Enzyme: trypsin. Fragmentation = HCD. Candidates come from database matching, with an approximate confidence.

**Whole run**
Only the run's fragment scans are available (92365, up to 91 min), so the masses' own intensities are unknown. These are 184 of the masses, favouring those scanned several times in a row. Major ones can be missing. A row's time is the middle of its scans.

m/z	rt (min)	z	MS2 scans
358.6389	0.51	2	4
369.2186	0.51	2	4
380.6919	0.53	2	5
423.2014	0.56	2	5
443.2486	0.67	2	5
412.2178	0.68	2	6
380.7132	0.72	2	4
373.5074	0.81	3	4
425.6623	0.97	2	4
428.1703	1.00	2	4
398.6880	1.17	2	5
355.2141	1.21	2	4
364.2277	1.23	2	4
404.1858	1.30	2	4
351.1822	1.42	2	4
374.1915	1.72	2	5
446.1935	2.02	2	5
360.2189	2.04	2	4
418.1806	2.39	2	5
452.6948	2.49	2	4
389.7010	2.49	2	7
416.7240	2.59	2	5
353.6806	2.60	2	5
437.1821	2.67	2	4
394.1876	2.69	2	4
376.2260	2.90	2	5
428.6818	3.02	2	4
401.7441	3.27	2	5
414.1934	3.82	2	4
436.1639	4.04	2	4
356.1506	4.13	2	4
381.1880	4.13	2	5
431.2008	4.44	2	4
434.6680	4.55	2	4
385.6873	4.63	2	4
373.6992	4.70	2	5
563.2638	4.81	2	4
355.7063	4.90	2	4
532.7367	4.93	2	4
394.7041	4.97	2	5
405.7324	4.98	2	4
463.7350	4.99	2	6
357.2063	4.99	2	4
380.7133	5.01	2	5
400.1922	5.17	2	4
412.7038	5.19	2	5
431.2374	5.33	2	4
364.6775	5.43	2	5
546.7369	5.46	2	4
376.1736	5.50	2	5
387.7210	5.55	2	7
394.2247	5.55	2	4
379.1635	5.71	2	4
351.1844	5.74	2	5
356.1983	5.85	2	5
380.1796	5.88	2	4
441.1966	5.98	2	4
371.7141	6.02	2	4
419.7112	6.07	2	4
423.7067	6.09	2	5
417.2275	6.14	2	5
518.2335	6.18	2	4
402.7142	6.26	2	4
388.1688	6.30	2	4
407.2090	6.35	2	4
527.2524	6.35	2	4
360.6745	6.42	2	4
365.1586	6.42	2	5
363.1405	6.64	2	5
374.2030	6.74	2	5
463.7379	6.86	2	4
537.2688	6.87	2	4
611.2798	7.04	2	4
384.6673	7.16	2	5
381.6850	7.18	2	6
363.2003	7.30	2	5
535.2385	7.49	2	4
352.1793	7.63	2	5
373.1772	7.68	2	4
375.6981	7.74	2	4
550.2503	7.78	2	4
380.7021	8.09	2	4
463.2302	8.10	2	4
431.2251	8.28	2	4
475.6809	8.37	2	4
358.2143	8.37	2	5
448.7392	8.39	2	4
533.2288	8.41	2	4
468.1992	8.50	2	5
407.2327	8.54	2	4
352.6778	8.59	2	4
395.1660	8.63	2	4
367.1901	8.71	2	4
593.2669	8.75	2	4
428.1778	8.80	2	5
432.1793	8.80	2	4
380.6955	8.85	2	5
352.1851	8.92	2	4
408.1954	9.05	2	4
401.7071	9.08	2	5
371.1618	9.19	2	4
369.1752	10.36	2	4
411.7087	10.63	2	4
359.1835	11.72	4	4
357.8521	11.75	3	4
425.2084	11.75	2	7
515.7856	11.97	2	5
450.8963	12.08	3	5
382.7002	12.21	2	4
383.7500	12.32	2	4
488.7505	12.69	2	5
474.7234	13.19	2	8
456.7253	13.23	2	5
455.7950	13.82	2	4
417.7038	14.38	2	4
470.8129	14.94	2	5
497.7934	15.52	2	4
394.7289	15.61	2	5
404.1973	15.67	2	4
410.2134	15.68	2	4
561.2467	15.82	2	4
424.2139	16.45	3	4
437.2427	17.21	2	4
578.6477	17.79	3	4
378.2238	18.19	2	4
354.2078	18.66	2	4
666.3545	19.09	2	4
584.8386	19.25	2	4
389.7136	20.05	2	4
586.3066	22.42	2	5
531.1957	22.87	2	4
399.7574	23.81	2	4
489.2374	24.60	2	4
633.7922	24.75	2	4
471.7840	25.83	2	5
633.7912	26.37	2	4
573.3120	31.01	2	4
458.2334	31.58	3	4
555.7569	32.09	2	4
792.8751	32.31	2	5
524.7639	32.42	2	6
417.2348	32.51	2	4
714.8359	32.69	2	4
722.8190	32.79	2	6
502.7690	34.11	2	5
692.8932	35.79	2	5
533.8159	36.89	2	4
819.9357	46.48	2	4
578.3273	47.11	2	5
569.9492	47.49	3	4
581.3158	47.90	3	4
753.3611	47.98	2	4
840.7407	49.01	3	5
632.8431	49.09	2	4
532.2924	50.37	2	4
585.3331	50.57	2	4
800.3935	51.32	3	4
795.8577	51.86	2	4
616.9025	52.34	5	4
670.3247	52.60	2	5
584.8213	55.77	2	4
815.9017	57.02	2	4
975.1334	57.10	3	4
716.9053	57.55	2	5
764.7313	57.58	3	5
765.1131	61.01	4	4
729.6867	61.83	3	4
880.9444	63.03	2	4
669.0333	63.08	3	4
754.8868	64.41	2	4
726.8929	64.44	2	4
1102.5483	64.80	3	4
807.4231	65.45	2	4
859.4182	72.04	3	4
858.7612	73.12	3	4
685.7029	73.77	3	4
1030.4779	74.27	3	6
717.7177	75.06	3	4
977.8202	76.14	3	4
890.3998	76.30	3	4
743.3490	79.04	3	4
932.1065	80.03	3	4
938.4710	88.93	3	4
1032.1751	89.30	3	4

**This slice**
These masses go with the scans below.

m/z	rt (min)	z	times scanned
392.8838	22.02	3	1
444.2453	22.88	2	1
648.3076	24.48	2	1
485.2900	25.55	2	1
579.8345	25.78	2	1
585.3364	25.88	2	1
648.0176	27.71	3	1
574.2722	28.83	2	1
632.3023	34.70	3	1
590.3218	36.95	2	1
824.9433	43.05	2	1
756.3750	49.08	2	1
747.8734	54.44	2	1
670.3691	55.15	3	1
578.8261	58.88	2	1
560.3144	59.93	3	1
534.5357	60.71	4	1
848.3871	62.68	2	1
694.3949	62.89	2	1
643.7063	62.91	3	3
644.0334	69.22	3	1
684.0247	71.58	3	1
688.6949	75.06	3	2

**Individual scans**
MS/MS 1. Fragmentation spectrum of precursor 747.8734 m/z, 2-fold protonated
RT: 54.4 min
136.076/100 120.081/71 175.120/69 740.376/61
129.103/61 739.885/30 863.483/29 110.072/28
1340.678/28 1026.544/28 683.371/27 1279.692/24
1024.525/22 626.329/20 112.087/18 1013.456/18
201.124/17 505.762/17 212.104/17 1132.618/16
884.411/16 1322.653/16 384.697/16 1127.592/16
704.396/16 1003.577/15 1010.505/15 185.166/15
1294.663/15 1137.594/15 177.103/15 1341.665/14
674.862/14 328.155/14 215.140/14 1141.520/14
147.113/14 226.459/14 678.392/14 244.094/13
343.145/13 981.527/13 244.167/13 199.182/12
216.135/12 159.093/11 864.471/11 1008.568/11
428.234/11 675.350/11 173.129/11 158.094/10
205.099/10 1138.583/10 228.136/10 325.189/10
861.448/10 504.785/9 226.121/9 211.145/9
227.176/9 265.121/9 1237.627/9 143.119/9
Ions assigned: 175.120 [y1+ +R], 678.392 [y6+], 863.483 [y8+ +NA], 1026.544 [y9+ +Y], 1127.592 [y10+ +T], 205.099 [b2+ +GF], 158.094 [y1-NH3+], 177.103 [a2+], 112.087 [imm R-NH3], 120.081 [imm F], 136.076 [imm Y]
Potential peptides:
  GFYTYNAFITAAR (99%)

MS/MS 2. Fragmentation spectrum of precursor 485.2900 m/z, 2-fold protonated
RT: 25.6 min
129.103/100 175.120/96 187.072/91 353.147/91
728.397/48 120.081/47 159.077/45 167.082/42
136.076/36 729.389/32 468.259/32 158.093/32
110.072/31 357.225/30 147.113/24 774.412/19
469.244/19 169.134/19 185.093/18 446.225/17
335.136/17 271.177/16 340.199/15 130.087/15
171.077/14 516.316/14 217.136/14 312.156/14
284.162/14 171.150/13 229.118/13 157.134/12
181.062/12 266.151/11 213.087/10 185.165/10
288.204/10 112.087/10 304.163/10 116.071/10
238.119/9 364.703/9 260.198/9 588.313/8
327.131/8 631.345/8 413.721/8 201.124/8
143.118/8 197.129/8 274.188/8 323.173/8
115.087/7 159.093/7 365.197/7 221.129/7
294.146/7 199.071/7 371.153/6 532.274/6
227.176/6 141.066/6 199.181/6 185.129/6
Ions assigned: 175.120 [y1+ +R], 274.188 [y2+ +V], 516.316 [y4+ +IE], 631.345 [y5+ +D], 728.397 [y6+ +P], 364.703 [y6++], 158.093 [y1-NH3+], 112.087 [imm R-NH3]
Potential peptides:
  KLPDIEVR (85%)

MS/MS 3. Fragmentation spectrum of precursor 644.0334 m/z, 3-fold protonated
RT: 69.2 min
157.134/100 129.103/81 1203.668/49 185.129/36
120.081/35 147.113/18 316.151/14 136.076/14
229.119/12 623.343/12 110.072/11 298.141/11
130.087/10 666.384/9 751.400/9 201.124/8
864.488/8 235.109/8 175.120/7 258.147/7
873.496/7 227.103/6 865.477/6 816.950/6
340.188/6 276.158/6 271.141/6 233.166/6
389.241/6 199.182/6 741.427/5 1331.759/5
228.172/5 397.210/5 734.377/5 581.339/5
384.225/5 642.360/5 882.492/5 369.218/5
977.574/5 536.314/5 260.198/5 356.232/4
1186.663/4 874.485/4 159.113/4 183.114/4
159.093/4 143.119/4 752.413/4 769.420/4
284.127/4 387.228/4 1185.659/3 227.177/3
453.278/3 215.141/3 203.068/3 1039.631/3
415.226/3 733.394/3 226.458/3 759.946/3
Ions assigned: 147.113 [y1+ +K], 276.158 [y2+ +E], 389.241 [y3+ +L], 536.314 [y4+ +F], 623.343 [y5+ +S], 751.400 [y6+ +Q], 864.488 [y7+ +L], 977.574 [y8+ +L], 1203.668 [y10+ +PE], 1331.759 [y11+ +K], 666.384 [y11++], 816.950 [y14++ +N[Deamidated]SV], 873.496 [y15++ +L], 185.129 [b2+ +AI], 129.103 [y1-H2O+], 130.087 [y1-NH3+], 258.147 [y2-H2O+], 733.394 [y6-H2O+], 734.377 [y6-NH3+], 1185.659 [y10-H2O+], 157.134 [a2+], 199.182 [internal-IL-CO], 201.124 [internal-LN[Deamidated]-CO], 203.068 [internal-N[Deamidated]S], 227.103 [internal-PE], 227.177 [internal-IL], 228.172 [internal-VK], 229.119 [internal-LN[Deamidated]], 235.109 [internal-SF], 298.141 [internal-LN[Deamidated]S-H2O], 316.151 [internal-LN[Deamidated]S], 340.188 [internal-PEL], 120.081 [imm F], 1186.663 [y10-H2O+ isotope]
Potential peptides:
  AILN[Deamidated]SVKPELLQSFLEK (95%)

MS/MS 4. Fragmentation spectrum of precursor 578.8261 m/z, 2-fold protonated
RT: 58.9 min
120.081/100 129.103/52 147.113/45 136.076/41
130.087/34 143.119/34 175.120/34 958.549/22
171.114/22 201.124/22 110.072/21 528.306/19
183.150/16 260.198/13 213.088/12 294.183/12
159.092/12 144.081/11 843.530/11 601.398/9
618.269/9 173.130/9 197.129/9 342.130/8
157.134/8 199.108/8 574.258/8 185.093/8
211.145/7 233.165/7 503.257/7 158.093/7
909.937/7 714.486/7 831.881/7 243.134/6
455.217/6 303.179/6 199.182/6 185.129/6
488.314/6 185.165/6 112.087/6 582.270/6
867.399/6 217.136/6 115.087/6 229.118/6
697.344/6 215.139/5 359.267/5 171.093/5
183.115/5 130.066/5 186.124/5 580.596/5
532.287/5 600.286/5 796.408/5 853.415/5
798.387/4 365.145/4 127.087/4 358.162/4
Ions assigned: 147.113 [y1+ +K], 260.198 [y2+ +L], 359.267 [y3+ +V], 488.314 [y4+ +E], 601.398 [y5+ +L], 714.486 [y6+ +L], 843.530 [y7+ +E], 958.549 [y8+ +D], 528.306 [y9++ +P], 199.108 [b2+ +TP], 798.387 [b7+], 129.103 [y1-H2O+], 130.087 [y1-NH3+], 171.114 [a2+], 342.130 [internal-PDE], 358.162 [internal-DEL], 455.217 [internal-PDEL], 697.344 [internal-PDELLE]
Potential peptides:
  TPDELLEVLK (99%)

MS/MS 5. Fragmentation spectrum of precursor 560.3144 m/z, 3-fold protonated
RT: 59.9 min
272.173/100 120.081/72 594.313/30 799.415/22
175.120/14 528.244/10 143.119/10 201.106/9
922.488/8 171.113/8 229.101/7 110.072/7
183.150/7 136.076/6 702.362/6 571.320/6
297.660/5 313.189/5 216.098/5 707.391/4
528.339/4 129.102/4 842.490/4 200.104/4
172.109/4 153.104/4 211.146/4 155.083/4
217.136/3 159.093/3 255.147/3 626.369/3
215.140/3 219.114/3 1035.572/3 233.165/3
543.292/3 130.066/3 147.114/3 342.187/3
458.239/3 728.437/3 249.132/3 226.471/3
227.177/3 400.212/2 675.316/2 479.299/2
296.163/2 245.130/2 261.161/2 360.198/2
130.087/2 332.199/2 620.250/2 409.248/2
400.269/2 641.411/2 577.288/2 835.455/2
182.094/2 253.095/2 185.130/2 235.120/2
Ions assigned: 175.120 [y1+ +R], 360.198 [y3+ +AN], 249.132 [y4++ +H], 594.313 [y5+ +P], 297.660 [y5++], 707.391 [y6+ +I], 835.455 [y7+ +Q], 922.488 [y8+ +S], 1035.572 [y9+ +L], 200.104 [b2+ +QA], 313.189 [b3+ +L], 342.187 [y3-H2O+], 577.288 [y5-NH3+], 182.094 [b2-H2O+], 296.163 [b3-NH3+], 409.248 [b4-NH3+], 479.299 [b5-H2O+], 626.369 [b6-H2O+], 172.109 [a2+], 332.199 [internal-LAF], 110.072 [imm H], 120.081 [imm F]
Potential peptides:
  QALLAFLSQIPHANR (90%)

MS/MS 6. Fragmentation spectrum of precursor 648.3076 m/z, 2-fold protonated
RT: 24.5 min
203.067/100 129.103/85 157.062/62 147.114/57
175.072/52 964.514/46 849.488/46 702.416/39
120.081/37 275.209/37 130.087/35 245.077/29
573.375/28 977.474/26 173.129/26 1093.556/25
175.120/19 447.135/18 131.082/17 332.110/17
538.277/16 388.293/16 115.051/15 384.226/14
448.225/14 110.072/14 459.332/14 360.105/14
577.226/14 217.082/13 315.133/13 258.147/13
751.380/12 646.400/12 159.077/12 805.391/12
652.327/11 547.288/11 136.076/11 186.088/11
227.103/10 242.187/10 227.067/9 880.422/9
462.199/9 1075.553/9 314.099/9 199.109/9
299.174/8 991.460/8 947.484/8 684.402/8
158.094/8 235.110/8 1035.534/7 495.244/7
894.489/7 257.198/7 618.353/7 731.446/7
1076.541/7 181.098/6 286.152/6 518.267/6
Ions assigned: 147.114 [y1+ +K], 275.209 [y2+ +K], 388.293 [y3+ +L], 459.332 [y4+ +A], 573.375 [y5+ +N], 702.416 [y6+ +E], 849.488 [y7+ +F], 964.514 [y8+ +D], 1093.556 [y9+ +E], 547.288 [y9++], 203.067 [b2+ +SD], 332.110 [b3+ +E], 447.135 [b4+ +D], 129.103 [y1-H2O+], 130.087 [y1-NH3+], 257.198 [y2-H2O+], 684.402 [y6-H2O+], 947.484 [y8-NH3+], 1075.553 [y9-H2O+], 1076.541 [y9-NH3+], 538.277 [y9-H2O++], 314.099 [b3-H2O+], 175.072 [a2+], 158.094 [internal-NA-CO], 186.088 [internal-NA], 217.082 [internal-DE-CO], 227.067 [internal-DE-H2O], 242.187 [internal-LK], 245.077 [internal-DE], 299.174 [internal-NAL], 315.133 [internal-ENA], 360.105 [internal-DED], 462.199 [internal-FENA], 120.081 [imm F]
Potential peptides:
  SDEDFENALKK (99%)

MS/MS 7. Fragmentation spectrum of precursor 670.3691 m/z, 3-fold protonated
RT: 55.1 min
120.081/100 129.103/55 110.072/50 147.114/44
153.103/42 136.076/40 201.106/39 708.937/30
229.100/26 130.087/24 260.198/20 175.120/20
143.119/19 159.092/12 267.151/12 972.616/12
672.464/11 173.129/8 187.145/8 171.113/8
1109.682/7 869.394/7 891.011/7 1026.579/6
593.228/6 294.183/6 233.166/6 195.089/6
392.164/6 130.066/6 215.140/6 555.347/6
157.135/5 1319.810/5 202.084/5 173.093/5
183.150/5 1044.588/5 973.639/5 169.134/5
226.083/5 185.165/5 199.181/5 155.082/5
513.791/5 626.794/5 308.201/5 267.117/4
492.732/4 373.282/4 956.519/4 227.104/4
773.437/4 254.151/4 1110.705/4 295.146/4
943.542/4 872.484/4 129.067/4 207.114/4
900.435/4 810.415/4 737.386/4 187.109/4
Ions assigned: 147.114 [y1+ +K], 260.198 [y2+ +L], 373.282 [y3+ +I], 187.145 [y3++], 972.616 [y10+], 1109.682 [y11+ +H], 555.347 [y11++], 1319.810 [y13+ +PI], 708.937 [y14++ +P], 891.011 [y17++ +YSN], 956.519 [y18++ +M], 229.100 [b2+ +PM], 392.164 [b3+ +Y], 900.435 [b8+], 626.794 [b12++], 129.103 [y1-H2O+], 130.087 [y1-NH3+], 201.106 [a2+], 129.067 [internal-GA], 143.119 [internal-VA-CO], 155.082 [internal-AT-H2O], 171.113 [internal-VA], 173.093 [internal-AT], 195.089 [internal-HG], 202.084 [internal-SN], 215.140 [internal-TI], 110.072 [imm H], 136.076 [imm Y]
Potential peptides:
  PMYSNPPIHGASIVATILK (95%)

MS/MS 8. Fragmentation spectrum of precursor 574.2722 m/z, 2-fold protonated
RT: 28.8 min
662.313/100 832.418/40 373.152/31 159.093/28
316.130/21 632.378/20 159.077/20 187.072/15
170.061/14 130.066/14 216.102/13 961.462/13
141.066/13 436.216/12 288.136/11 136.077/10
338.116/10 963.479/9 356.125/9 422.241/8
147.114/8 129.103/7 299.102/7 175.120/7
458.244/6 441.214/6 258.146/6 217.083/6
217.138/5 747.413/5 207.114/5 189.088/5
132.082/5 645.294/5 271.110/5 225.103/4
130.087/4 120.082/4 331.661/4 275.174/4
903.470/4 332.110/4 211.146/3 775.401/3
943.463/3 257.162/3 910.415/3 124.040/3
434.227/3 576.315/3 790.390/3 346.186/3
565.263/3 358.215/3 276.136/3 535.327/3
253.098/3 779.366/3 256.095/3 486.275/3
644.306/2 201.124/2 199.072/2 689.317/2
Ions assigned: 175.120 [y1+ +R], 436.216 [y4+ +SSS], 565.263 [y5+ +E], 662.313 [y6+ +P], 331.661 [y6++], 775.401 [y7+ +I], 832.418 [y8+ +G], 961.462 [y9+ +E], 316.130 [b2+ +WE], 373.152 [b3+ +G], 644.306 [y6-H2O+], 288.136 [a2+], 159.077 [internal-EG-CO], 187.072 [internal-EG], 189.088 [internal-ES-CO], 199.072 [internal-ES-H2O], 211.146 [internal-IP], 217.083 [internal-ES], 159.093 [imm W]
Potential peptides:
  WEGIPESSSR (99%)

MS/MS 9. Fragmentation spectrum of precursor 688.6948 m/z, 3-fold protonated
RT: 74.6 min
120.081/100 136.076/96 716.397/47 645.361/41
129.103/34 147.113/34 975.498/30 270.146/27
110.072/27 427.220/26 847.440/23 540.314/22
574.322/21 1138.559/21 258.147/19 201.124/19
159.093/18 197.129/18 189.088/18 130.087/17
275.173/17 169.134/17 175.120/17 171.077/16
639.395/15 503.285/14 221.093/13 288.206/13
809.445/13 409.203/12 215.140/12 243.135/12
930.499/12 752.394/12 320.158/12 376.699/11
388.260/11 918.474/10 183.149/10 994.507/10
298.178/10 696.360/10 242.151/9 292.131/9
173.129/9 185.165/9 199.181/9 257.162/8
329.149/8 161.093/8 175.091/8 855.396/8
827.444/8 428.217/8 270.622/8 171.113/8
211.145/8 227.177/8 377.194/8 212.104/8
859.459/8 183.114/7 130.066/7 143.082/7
Ions assigned: no ion series assigned
Potential peptides: unknown

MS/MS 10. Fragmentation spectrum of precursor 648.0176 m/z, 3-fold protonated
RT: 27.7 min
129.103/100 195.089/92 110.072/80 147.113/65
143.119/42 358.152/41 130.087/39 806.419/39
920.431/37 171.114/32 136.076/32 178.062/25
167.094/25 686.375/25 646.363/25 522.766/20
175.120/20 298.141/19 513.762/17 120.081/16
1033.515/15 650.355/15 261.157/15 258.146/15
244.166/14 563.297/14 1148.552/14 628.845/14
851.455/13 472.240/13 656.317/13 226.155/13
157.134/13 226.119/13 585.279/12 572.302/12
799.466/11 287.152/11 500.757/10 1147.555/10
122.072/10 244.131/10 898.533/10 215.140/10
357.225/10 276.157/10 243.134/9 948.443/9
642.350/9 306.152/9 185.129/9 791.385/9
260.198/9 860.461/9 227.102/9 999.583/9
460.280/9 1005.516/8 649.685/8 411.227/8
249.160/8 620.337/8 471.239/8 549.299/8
Ions assigned: 147.113 [y1+ +K], 276.157 [y2+ +E], 460.280 [y4+ +AL], 686.375 [y6+ +PE], 799.466 [y7+ +L], 898.533 [y8+ +V], 999.583 [y9+ +T], 357.225 [b3+ +RTV], 806.419 [b7+], 472.240 [b8++ +H], 522.766 [b9++ +T], 572.302 [b10++ +V], 628.845 [b11++ +L], 129.103 [y1-H2O+], 130.087 [y1-NH3+], 258.146 [y2-H2O+], 513.762 [b9-H2O++], 563.297 [b10-H2O++], 620.337 [b11-NH3++], 642.350 [p-NH3+++], 298.141 [internal-PEA], 411.227 [internal-LPEA], 110.072 [imm H], 136.076 [imm Y]
Potential peptides:
  RTVAYTNHTVLPEALEK (99%)

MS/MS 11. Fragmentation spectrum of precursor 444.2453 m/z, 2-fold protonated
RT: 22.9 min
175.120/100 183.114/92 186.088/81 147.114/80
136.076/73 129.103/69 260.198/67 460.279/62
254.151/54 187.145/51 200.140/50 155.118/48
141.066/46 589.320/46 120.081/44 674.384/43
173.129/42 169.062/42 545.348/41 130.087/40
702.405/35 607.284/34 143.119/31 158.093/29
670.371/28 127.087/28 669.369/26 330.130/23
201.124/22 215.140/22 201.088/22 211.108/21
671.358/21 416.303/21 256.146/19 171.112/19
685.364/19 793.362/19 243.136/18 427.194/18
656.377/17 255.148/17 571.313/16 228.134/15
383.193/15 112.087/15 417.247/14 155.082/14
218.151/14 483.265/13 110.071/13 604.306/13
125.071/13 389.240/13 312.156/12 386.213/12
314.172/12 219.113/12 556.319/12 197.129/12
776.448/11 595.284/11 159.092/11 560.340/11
Ions assigned: 147.114 [y1+ +K], 260.198 [y2+ +L], 389.240 [y3+ +E], 460.279 [y4+ +A], 589.320 [y5+ +E], 702.405 [y6+ +L], 186.088 [b2+ +AN], 129.103 [y1-H2O+], 130.087 [y1-NH3+], 571.313 [y5-H2O+], 169.062 [b2-NH3+], 158.093 [a2+], 314.172 [internal-LEA], 330.130 [internal-EAE]
Potential peptides:
  ANLEAELK (98%)

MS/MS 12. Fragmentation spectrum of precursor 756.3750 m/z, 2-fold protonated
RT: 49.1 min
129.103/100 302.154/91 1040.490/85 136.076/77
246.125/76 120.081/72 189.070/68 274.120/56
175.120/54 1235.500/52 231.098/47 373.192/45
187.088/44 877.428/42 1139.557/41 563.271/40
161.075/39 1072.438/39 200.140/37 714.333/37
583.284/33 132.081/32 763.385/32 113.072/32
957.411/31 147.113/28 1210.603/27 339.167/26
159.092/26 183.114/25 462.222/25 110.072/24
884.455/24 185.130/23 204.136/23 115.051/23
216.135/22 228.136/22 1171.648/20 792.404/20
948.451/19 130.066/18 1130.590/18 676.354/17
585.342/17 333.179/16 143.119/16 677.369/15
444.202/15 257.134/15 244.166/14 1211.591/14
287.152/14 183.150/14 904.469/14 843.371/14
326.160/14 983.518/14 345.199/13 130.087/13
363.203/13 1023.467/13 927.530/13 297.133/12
Ions assigned: 147.113 [y1+ +K], 204.136 [y2+ +G], 333.179 [y3+ +E], 462.222 [y4+ +E], 563.271 [y5+ +T], 676.354 [y6+ +L], 763.385 [y7+ +S], 877.428 [y8+ +N], 1040.490 [y9+ +Y], 1139.557 [y10+ +V], 1210.603 [y11+ +A], 189.070 [b2+ +GM], 302.154 [b3+ +L], 373.192 [b4+ +A], 129.103 [y1-H2O+], 130.087 [y1-NH3+], 1023.467 [y9-NH3+], 161.075 [a2+], 345.199 [a4+], 136.076 [imm Y]
Potential peptides:
  GMLAVYNSLTEEGK (99%)

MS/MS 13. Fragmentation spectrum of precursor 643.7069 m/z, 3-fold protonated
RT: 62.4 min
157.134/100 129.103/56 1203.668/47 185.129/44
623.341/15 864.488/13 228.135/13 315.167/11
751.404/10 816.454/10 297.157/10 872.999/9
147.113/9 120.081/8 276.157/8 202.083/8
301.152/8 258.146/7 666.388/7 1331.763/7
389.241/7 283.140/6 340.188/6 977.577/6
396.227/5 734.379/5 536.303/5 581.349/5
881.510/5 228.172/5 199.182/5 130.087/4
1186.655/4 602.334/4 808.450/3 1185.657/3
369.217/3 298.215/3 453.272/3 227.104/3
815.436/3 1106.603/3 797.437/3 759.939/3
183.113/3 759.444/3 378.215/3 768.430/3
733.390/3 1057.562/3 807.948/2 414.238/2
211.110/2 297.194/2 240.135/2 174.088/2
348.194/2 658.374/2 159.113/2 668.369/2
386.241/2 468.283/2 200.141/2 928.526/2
Compared with scan 3, this peptide measures about 0.98 Da lighter. Recurring here: that scan's y4+, y5+, y6+, y7+, y8+, y10+, y11+ and y11++. Moved by the same mass, divided by the ion's charge: that scan's y14++ to 816.454, y15++ to 872.999.
Ions assigned: 147.113 [y1+ +K], 276.157 [y2+ +E], 389.241 [y3+ +L], 536.303 [y4+ +F], 623.341 [y5+ +S], 751.404 [y6+ +Q], 864.488 [y7+ +L], 977.577 [y8+ +L], 1106.603 [y9+ +E], 1203.668 [y10+ +P], 602.334 [y10++], 1331.763 [y11+ +K], 666.388 [y11++], 759.444 [y13++ +SV], 816.454 [y14++ +N], 872.999 [y15++ +L], 185.129 [b2+ +AI], 298.215 [b3+ +L], 129.103 [y1-H2O+], 130.087 [y1-NH3+], 258.146 [y2-H2O+], 733.390 [y6-H2O+], 734.379 [y6-NH3+], 1185.657 [y10-H2O+], 1186.655 [y10-NH3+], 807.948 [y14-NH3++], 581.349 [b11-NH3++], 157.134 [a2+], 174.088 [internal-NS-CO], 200.141 [internal-LN-CO], 202.083 [internal-NS], 227.104 [internal-PE], 228.135 [internal-LN], 228.172 [internal-VK], 283.140 [internal-NSV-H2O], 297.157 [internal-LNS-H2O], 301.152 [internal-NSV], 315.167 [internal-LNS], 340.188 [internal-PEL], 348.194 [internal-SFL], 414.238 [internal-LNSV], 453.272 [internal-PELL], 468.283 [internal-KPEL], 668.369 [internal-PELLQS], 120.081 [imm F], 808.450 [y14-NH3++ isotope]
Potential peptides:
  AILNSVKPELLQSFLEK (99%)

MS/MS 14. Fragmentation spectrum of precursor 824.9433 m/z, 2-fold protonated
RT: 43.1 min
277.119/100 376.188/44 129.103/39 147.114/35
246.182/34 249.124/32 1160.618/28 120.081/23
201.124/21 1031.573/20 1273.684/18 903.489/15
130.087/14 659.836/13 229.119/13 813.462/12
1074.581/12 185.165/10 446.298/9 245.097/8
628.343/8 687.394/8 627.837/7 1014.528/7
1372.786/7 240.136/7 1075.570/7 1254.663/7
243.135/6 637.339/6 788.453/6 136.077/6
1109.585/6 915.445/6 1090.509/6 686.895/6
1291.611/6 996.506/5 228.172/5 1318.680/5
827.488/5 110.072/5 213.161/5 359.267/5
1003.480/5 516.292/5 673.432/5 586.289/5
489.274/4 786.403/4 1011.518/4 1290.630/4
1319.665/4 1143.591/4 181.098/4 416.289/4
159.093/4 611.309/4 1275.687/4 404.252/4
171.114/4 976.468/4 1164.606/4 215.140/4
Ions assigned: 147.114 [y1+ +K], 246.182 [y2+ +V], 359.267 [y3+ +I], 446.298 [y4+ +S], 673.432 [y6+ +NL], 788.453 [y7+ +D], 903.489 [y8+ +D], 1031.573 [y9+ +K], 516.292 [y9++], 1160.618 [y10+ +E], 1372.786 [y12+ +VI], 686.895 [y12++], 277.119 [b2+ +FE], 376.188 [b3+ +V], 489.274 [b4+ +I], 976.468 [b8+], 1090.509 [b9+ +N], 1290.630 [b11+ +LS], 129.103 [y1-H2O+], 130.087 [y1-NH3+], 228.172 [y2-H2O+], 1143.591 [y10-NH3+], 628.343 [y11-H2O++], 249.124 [a2+], 185.165 [internal-VI-CO], 201.124 [internal-LS], 213.161 [internal-VI], 215.140 [internal-IE-CO], 229.119 [internal-EV], 243.135 [internal-IE], 120.081 [imm F], 687.394 [y12++ isotope]
Potential peptides:
  FEVIEKDDNLSIVK (75%)

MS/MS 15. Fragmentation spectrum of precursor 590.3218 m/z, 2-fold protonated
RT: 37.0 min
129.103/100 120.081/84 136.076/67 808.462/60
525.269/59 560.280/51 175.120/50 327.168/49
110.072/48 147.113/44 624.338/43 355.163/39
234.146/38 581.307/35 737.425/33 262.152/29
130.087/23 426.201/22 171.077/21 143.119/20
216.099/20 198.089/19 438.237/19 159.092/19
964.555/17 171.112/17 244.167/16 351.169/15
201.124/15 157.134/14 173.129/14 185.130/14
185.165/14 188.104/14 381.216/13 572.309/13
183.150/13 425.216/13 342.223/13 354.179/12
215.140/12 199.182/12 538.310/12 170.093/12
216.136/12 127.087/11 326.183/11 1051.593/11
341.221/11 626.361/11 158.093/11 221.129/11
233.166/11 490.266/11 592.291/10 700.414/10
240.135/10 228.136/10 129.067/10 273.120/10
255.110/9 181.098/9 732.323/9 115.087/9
Ions assigned: 147.113 [y1+ +K], 234.146 [y2+ +S], 381.216 [y3+ +F], 438.237 [y4+ +G], 525.269 [y5+ +S], 624.338 [y6+ +V], 737.425 [y7+ +L], 808.462 [y8+ +A], 964.555 [y10+ +GV], 1051.593 [y11+ +S], 216.099 [b2+ +QS], 273.120 [b3+ +G], 129.103 [y1-H2O+], 130.087 [y1-NH3+], 216.136 [y2-H2O+], 198.089 [b2-H2O+], 255.110 [b3-H2O+], 354.179 [b4-H2O+], 355.163 [b4-NH3+], 425.216 [b5-H2O+], 426.201 [b5-NH3+], 188.104 [a2+], 143.119 [internal-VA-CO], 157.134 [internal-AL-CO], 171.112 [internal-VA], 185.130 [internal-AL], 228.136 [internal-GVA], 341.221 [internal-GVAL], 120.081 [imm F]
Potential peptides:
  QSGVALVSGFSK (99%)

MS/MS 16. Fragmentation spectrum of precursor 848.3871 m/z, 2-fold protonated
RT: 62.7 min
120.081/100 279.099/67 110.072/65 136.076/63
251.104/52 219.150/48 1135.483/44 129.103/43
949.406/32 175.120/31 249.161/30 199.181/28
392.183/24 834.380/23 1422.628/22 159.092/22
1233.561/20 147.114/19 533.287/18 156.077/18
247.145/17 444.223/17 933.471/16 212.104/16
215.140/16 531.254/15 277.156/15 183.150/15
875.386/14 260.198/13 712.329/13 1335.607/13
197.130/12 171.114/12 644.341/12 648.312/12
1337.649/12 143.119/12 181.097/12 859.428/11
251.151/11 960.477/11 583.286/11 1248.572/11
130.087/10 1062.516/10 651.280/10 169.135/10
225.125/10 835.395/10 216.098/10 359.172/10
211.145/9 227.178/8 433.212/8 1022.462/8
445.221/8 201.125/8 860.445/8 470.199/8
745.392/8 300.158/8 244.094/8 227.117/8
Ions assigned: 156.077 [y1+ +H], 227.117 [y2+ +A], 470.199 [y4+ +QD], 583.286 [y5+ +I], 712.329 [y6+ +E], 875.386 [y7+ +Y], 1022.462 [y8+ +F], 1233.561 [y10+ +PN], 279.099 [b2+ +DY], 392.183 [b3+ +I], 251.104 [a2+], 359.172 [internal-PNF], 651.280 [internal-PNFYE], 110.072 [imm H], 120.081 [imm F], 136.076 [imm Y]
Potential peptides:
  DYIAPNFYEIQDAH (99%)

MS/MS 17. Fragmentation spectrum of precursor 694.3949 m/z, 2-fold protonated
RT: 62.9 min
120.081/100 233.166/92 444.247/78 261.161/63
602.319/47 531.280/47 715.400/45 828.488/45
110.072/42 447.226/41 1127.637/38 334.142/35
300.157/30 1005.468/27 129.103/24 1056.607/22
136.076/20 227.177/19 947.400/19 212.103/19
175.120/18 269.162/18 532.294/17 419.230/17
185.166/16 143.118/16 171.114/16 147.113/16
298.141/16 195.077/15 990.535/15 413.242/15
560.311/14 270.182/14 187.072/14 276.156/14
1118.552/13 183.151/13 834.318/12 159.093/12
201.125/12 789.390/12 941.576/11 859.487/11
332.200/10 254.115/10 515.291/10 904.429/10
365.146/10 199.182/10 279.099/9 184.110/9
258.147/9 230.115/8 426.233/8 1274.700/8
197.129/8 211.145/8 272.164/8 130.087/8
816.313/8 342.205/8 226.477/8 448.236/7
Ions assigned: 147.113 [y1+ +K], 276.156 [y2+ +E], 444.247 [y4+ +PA], 531.280 [y5+ +S], 602.319 [y6+ +A], 715.400 [y7+ +L], 828.488 [y8+ +L], 941.576 [y9+ +I], 1056.607 [y10+ +D], 1127.637 [y11+ +A], 1274.700 [y12+ +F], 261.161 [b2+ +IF], 332.200 [b3+ +A], 447.226 [b4+ +D], 560.311 [b5+ +I], 129.103 [y1-H2O+], 130.087 [y1-NH3+], 258.147 [y2-H2O+], 426.233 [y4-H2O+], 233.166 [a2+], 419.230 [a4+], 187.072 [internal-AD], 199.182 [internal-IL-CO], 227.177 [internal-IL], 272.164 [internal-LAS], 298.141 [internal-PAE], 300.157 [internal-ADI], 334.142 [internal-FAD], 342.205 [internal-DIL], 413.242 [internal-ADIL], 120.081 [imm F]
Potential peptides:
  IFADILLASPAEK (99%)

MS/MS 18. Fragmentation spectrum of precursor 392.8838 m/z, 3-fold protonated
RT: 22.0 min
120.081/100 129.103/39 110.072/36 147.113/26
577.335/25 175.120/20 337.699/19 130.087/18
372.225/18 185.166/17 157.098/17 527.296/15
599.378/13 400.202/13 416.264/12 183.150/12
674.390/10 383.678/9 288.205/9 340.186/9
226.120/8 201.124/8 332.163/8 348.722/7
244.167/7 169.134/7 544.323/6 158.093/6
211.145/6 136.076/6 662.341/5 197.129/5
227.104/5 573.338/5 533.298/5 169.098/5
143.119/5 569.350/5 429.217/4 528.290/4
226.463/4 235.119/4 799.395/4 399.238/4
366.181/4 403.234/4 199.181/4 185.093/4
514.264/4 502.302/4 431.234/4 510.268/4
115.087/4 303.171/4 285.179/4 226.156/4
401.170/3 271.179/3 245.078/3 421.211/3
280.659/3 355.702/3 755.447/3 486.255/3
Ions assigned: 175.120 [y1+ +R], 288.205 [y2+ +L], 416.264 [y3+ +Q], 544.323 [y4+ +Q], 486.255 [b4+], 158.093 [y1-NH3+], 271.179 [y2-NH3+], 399.238 [y3-NH3+], 527.296 [y4-NH3+], 340.186 [b3-NH3+], 235.119 [b4-NH3++], 120.081 [imm F]
Potential peptides:
  LKDEFQQLR (98%)

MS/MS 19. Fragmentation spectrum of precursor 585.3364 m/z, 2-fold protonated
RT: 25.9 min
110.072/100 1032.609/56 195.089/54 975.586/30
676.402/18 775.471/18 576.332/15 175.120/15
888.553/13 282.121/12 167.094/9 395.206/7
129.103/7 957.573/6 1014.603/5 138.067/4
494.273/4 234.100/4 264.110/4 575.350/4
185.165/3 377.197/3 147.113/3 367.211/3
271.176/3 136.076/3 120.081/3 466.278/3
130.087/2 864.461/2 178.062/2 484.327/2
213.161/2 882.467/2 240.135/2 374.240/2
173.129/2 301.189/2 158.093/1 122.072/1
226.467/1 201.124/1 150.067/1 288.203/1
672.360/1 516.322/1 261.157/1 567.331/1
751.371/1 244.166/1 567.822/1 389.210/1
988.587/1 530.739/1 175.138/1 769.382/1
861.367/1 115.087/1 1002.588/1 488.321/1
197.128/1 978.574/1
Ions assigned: 175.120 [y1+ +R], 288.203 [y2+ +I], 488.321 [y4+ +SL], 575.350 [y5+ +S], 676.402 [y6+ +T], 775.471 [y7+ +V], 888.553 [y8+ +L], 975.586 [y9+ +S], 1032.609 [y10+ +G], 195.089 [b2+ +HG], 282.121 [b3+ +S], 395.206 [b4+ +L], 494.273 [b5+ +V], 769.382 [b8+ +TSS], 882.467 [b9+ +L], 158.093 [y1-NH3+], 271.176 [y2-NH3+], 957.573 [y9-H2O+], 1014.603 [y10-H2O+], 264.110 [b3-H2O+], 377.197 [b4-H2O+], 751.371 [b8-H2O+], 864.461 [b9-H2O+], 167.094 [a2+], 367.211 [a4+], 466.278 [a5+], 576.332 [p-H2O++], 173.129 [internal-SL-CO], 185.165 [internal-LV-CO], 201.124 [internal-SL], 213.161 [internal-LV], 110.072 [imm H]
Potential peptides:
  HGSLVTSSLIR (99%)

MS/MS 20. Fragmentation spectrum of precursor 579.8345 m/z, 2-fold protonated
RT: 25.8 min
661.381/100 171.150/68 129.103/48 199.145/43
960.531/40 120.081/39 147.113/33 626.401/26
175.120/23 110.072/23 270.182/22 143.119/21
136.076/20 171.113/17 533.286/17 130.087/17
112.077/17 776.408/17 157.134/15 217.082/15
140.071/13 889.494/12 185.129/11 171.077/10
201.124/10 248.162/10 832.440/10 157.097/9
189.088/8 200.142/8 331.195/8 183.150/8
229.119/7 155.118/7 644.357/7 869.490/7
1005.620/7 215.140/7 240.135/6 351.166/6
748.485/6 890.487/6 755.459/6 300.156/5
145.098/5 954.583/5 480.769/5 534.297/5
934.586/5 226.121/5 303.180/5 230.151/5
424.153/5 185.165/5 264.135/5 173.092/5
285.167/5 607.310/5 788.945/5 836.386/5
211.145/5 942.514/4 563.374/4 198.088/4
Ions assigned: 147.113 [y1+ +K], 661.381 [y5+], 331.195 [y5++], 776.408 [y6+ +D], 889.494 [y7+ +L], 960.531 [y8+ +A], 480.769 [y8++], 199.145 [b2+ +VV], 270.182 [b3+ +A], 129.103 [y1-H2O+], 130.087 [y1-NH3+], 644.357 [y5-NH3+], 942.514 [y8-H2O+], 171.150 [a2+], 143.119 [internal-VA-CO], 157.134 [internal-AL-CO], 171.113 [internal-VA], 185.129 [internal-AL], 201.124 [internal-LD-CO], 229.119 [internal-LD], 300.156 [internal-ALD], 120.081 [imm F]
Potential peptides:
  VVALDPNFRK (98%)

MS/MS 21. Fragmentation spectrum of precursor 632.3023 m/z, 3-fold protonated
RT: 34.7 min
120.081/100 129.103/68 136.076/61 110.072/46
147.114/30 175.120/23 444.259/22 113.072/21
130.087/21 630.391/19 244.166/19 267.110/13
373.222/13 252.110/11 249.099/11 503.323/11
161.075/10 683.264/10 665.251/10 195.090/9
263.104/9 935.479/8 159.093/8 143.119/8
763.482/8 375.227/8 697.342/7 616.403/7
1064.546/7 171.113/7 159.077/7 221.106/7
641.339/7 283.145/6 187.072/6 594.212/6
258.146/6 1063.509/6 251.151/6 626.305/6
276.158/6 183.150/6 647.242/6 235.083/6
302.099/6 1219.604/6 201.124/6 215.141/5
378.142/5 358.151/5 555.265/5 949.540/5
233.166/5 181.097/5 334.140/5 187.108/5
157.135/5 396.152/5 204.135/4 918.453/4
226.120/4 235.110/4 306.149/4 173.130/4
Ions assigned: 147.114 [y1+ +K], 276.158 [y2+ +E], 375.227 [y3+ +V], 503.323 [y4+ +K], 616.403 [y5+ +I], 763.482 [y6+ +F], 949.540 [y8+ +GE], 1064.546 [y9+ +D], 267.110 [b2+ +EH], 396.152 [b3+ +E], 263.104 [b4++ +E], 683.264 [b6+ +SA], 129.103 [y1-H2O+], 130.087 [y1-NH3+], 258.146 [y2-H2O+], 249.099 [b2-H2O+], 378.142 [b3-H2O+], 594.212 [b5-H2O+], 665.251 [b6-H2O+], 626.305 [p-NH3+++], 159.077 [internal-SA], 187.072 [internal-GE], 302.099 [internal-DGE], 306.149 [internal-SAF], 334.140 [internal-AFD], 110.072 [imm H], 120.081 [imm F]
Potential peptides:
  EHEESAFDGEFIKVEK isolated at M+1 (99%)

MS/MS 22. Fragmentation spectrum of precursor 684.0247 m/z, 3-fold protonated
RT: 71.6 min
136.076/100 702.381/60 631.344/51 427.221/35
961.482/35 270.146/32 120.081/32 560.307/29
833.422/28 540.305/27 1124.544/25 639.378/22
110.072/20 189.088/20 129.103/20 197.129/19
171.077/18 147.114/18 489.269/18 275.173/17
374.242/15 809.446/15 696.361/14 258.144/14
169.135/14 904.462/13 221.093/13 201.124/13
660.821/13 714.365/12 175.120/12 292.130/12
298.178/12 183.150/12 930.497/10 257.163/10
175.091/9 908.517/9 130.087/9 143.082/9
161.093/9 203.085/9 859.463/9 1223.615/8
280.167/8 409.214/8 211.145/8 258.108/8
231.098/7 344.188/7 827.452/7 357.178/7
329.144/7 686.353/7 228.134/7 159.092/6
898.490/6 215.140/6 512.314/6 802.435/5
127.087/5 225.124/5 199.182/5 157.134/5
Ions assigned: 147.114 [y1+ +K], 275.173 [y2+ +Q], 374.242 [y3+ +V], 489.269 [y4+ +D], 560.307 [y5+ +A], 631.344 [y6+ +A], 702.381 [y7+ +A], 833.422 [y8+ +M], 904.462 [y9+ +A], 961.482 [y10+ +G], 1124.544 [y11+ +Y], 1223.615 [y12+ +V], 189.088 [b2+ +TS], 714.365 [b7+], 827.452 [b8+ +I], 129.103 [y1-H2O+], 130.087 [y1-NH3+], 257.163 [y2-H2O+], 258.144 [y2-NH3+], 171.077 [b2-H2O+], 270.146 [b3-H2O+], 696.361 [b7-H2O+], 809.446 [b8-H2O+], 908.517 [b9-H2O+], 161.093 [a2+], 143.082 [internal-AA], 169.135 [internal-VP-CO], 175.091 [internal-AM-CO], 197.129 [internal-VP], 201.124 [internal-VT], 203.085 [internal-AM], 221.093 [internal-YG], 228.134 [internal-VQ], 231.098 [internal-TE], 258.108 [internal-AAD], 280.167 [internal-PVT-H2O], 292.130 [internal-YGA], 298.178 [internal-PVT], 357.178 [internal-AADV], 427.221 [internal-PVTE], 540.305 [internal-PVTEI], 639.378 [internal-PVTEIV], 136.076 [imm Y]
Potential peptides:
  TSVPVTEIVYGAMAAADVQK (99%)

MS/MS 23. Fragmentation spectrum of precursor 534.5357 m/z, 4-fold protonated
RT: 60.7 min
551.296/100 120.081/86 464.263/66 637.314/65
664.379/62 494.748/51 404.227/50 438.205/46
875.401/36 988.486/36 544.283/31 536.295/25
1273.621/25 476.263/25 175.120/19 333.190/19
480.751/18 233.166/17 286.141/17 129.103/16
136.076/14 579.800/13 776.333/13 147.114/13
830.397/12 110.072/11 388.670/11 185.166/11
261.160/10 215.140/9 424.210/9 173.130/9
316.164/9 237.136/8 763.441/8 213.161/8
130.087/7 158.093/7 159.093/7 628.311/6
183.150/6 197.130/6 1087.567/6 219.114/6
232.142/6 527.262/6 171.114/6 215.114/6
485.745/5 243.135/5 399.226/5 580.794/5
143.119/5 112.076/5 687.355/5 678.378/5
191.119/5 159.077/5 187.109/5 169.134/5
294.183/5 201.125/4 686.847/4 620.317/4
Ions assigned: 175.120 [y1+ +R], 232.142 [y2+ +G], 333.190 [y3+ +T], 404.227 [y4+ +A], 551.296 [y5+ +F], 664.379 [y6+ +L], 763.441 [y7+ +V], 237.136 [b2+ +VH], 776.333 [b7+], 388.670 [b7++], 875.401 [b8+ +V], 438.205 [b8++], 988.486 [b9+ +I], 494.748 [b9++], 1087.567 [b10+ +V], 544.283 [b10++], 579.800 [b11++ +A], 1273.621 [b12+ +D], 637.314 [b12++], 686.847 [b13++ +V], 158.093 [y1-NH3+], 215.114 [y2-NH3+], 316.164 [y3-NH3+], 485.745 [b9-H2O++], 628.311 [b12-H2O++], 143.119 [internal-VA-CO], 159.077 [internal-TG], 171.114 [internal-VA], 185.166 [internal-VI-CO], 191.119 [internal-FA-CO], 213.161 [internal-VI], 219.114 [internal-FA], 233.166 [internal-LF-CO], 261.160 [internal-LF], 286.141 [internal-GEV], 399.226 [internal-GEVI], 110.072 [imm H], 120.081 [imm F], 687.355 [b13++ isotope]
Potential peptides:
  VHTDHGEVIVADVVLFATGR (99%)

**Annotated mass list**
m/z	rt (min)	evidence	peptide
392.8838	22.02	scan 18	LKDEFQQLR
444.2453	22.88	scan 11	ANLEAELK
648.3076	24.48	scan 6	SDEDFENALKK
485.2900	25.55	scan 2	KLPDIEVR
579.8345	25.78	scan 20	VVALDPNFRK
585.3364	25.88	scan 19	HGSLVTSSLIR
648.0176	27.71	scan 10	RTVAYTNHTVLPEALEK
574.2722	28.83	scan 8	WEGIPESSSR
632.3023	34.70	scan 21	EHEESAFDGEFIKVEK isolated at M+1
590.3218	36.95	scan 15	QSGVALVSGFSK
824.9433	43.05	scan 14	FEVIEKDDNLSIVK (uncertain)
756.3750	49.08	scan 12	GMLAVYNSLTEEGK
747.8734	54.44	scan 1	GFYTYNAFITAAR
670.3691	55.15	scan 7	PMYSNPPIHGASIVATILK
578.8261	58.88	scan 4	TPDELLEVLK
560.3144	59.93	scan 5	QALLAFLSQIPHANR
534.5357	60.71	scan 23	VHTDHGEVIVADVVLFATGR
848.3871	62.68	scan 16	DYIAPNFYEIQDAH
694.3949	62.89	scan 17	IFADILLASPAEK
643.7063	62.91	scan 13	AILNSVKPELLQSFLEK
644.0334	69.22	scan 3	AILN[Deamidated]SVKPELLQSFLEK
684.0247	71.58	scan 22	TSVPVTEIVYGAMAAADVQK
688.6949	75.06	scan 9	unknown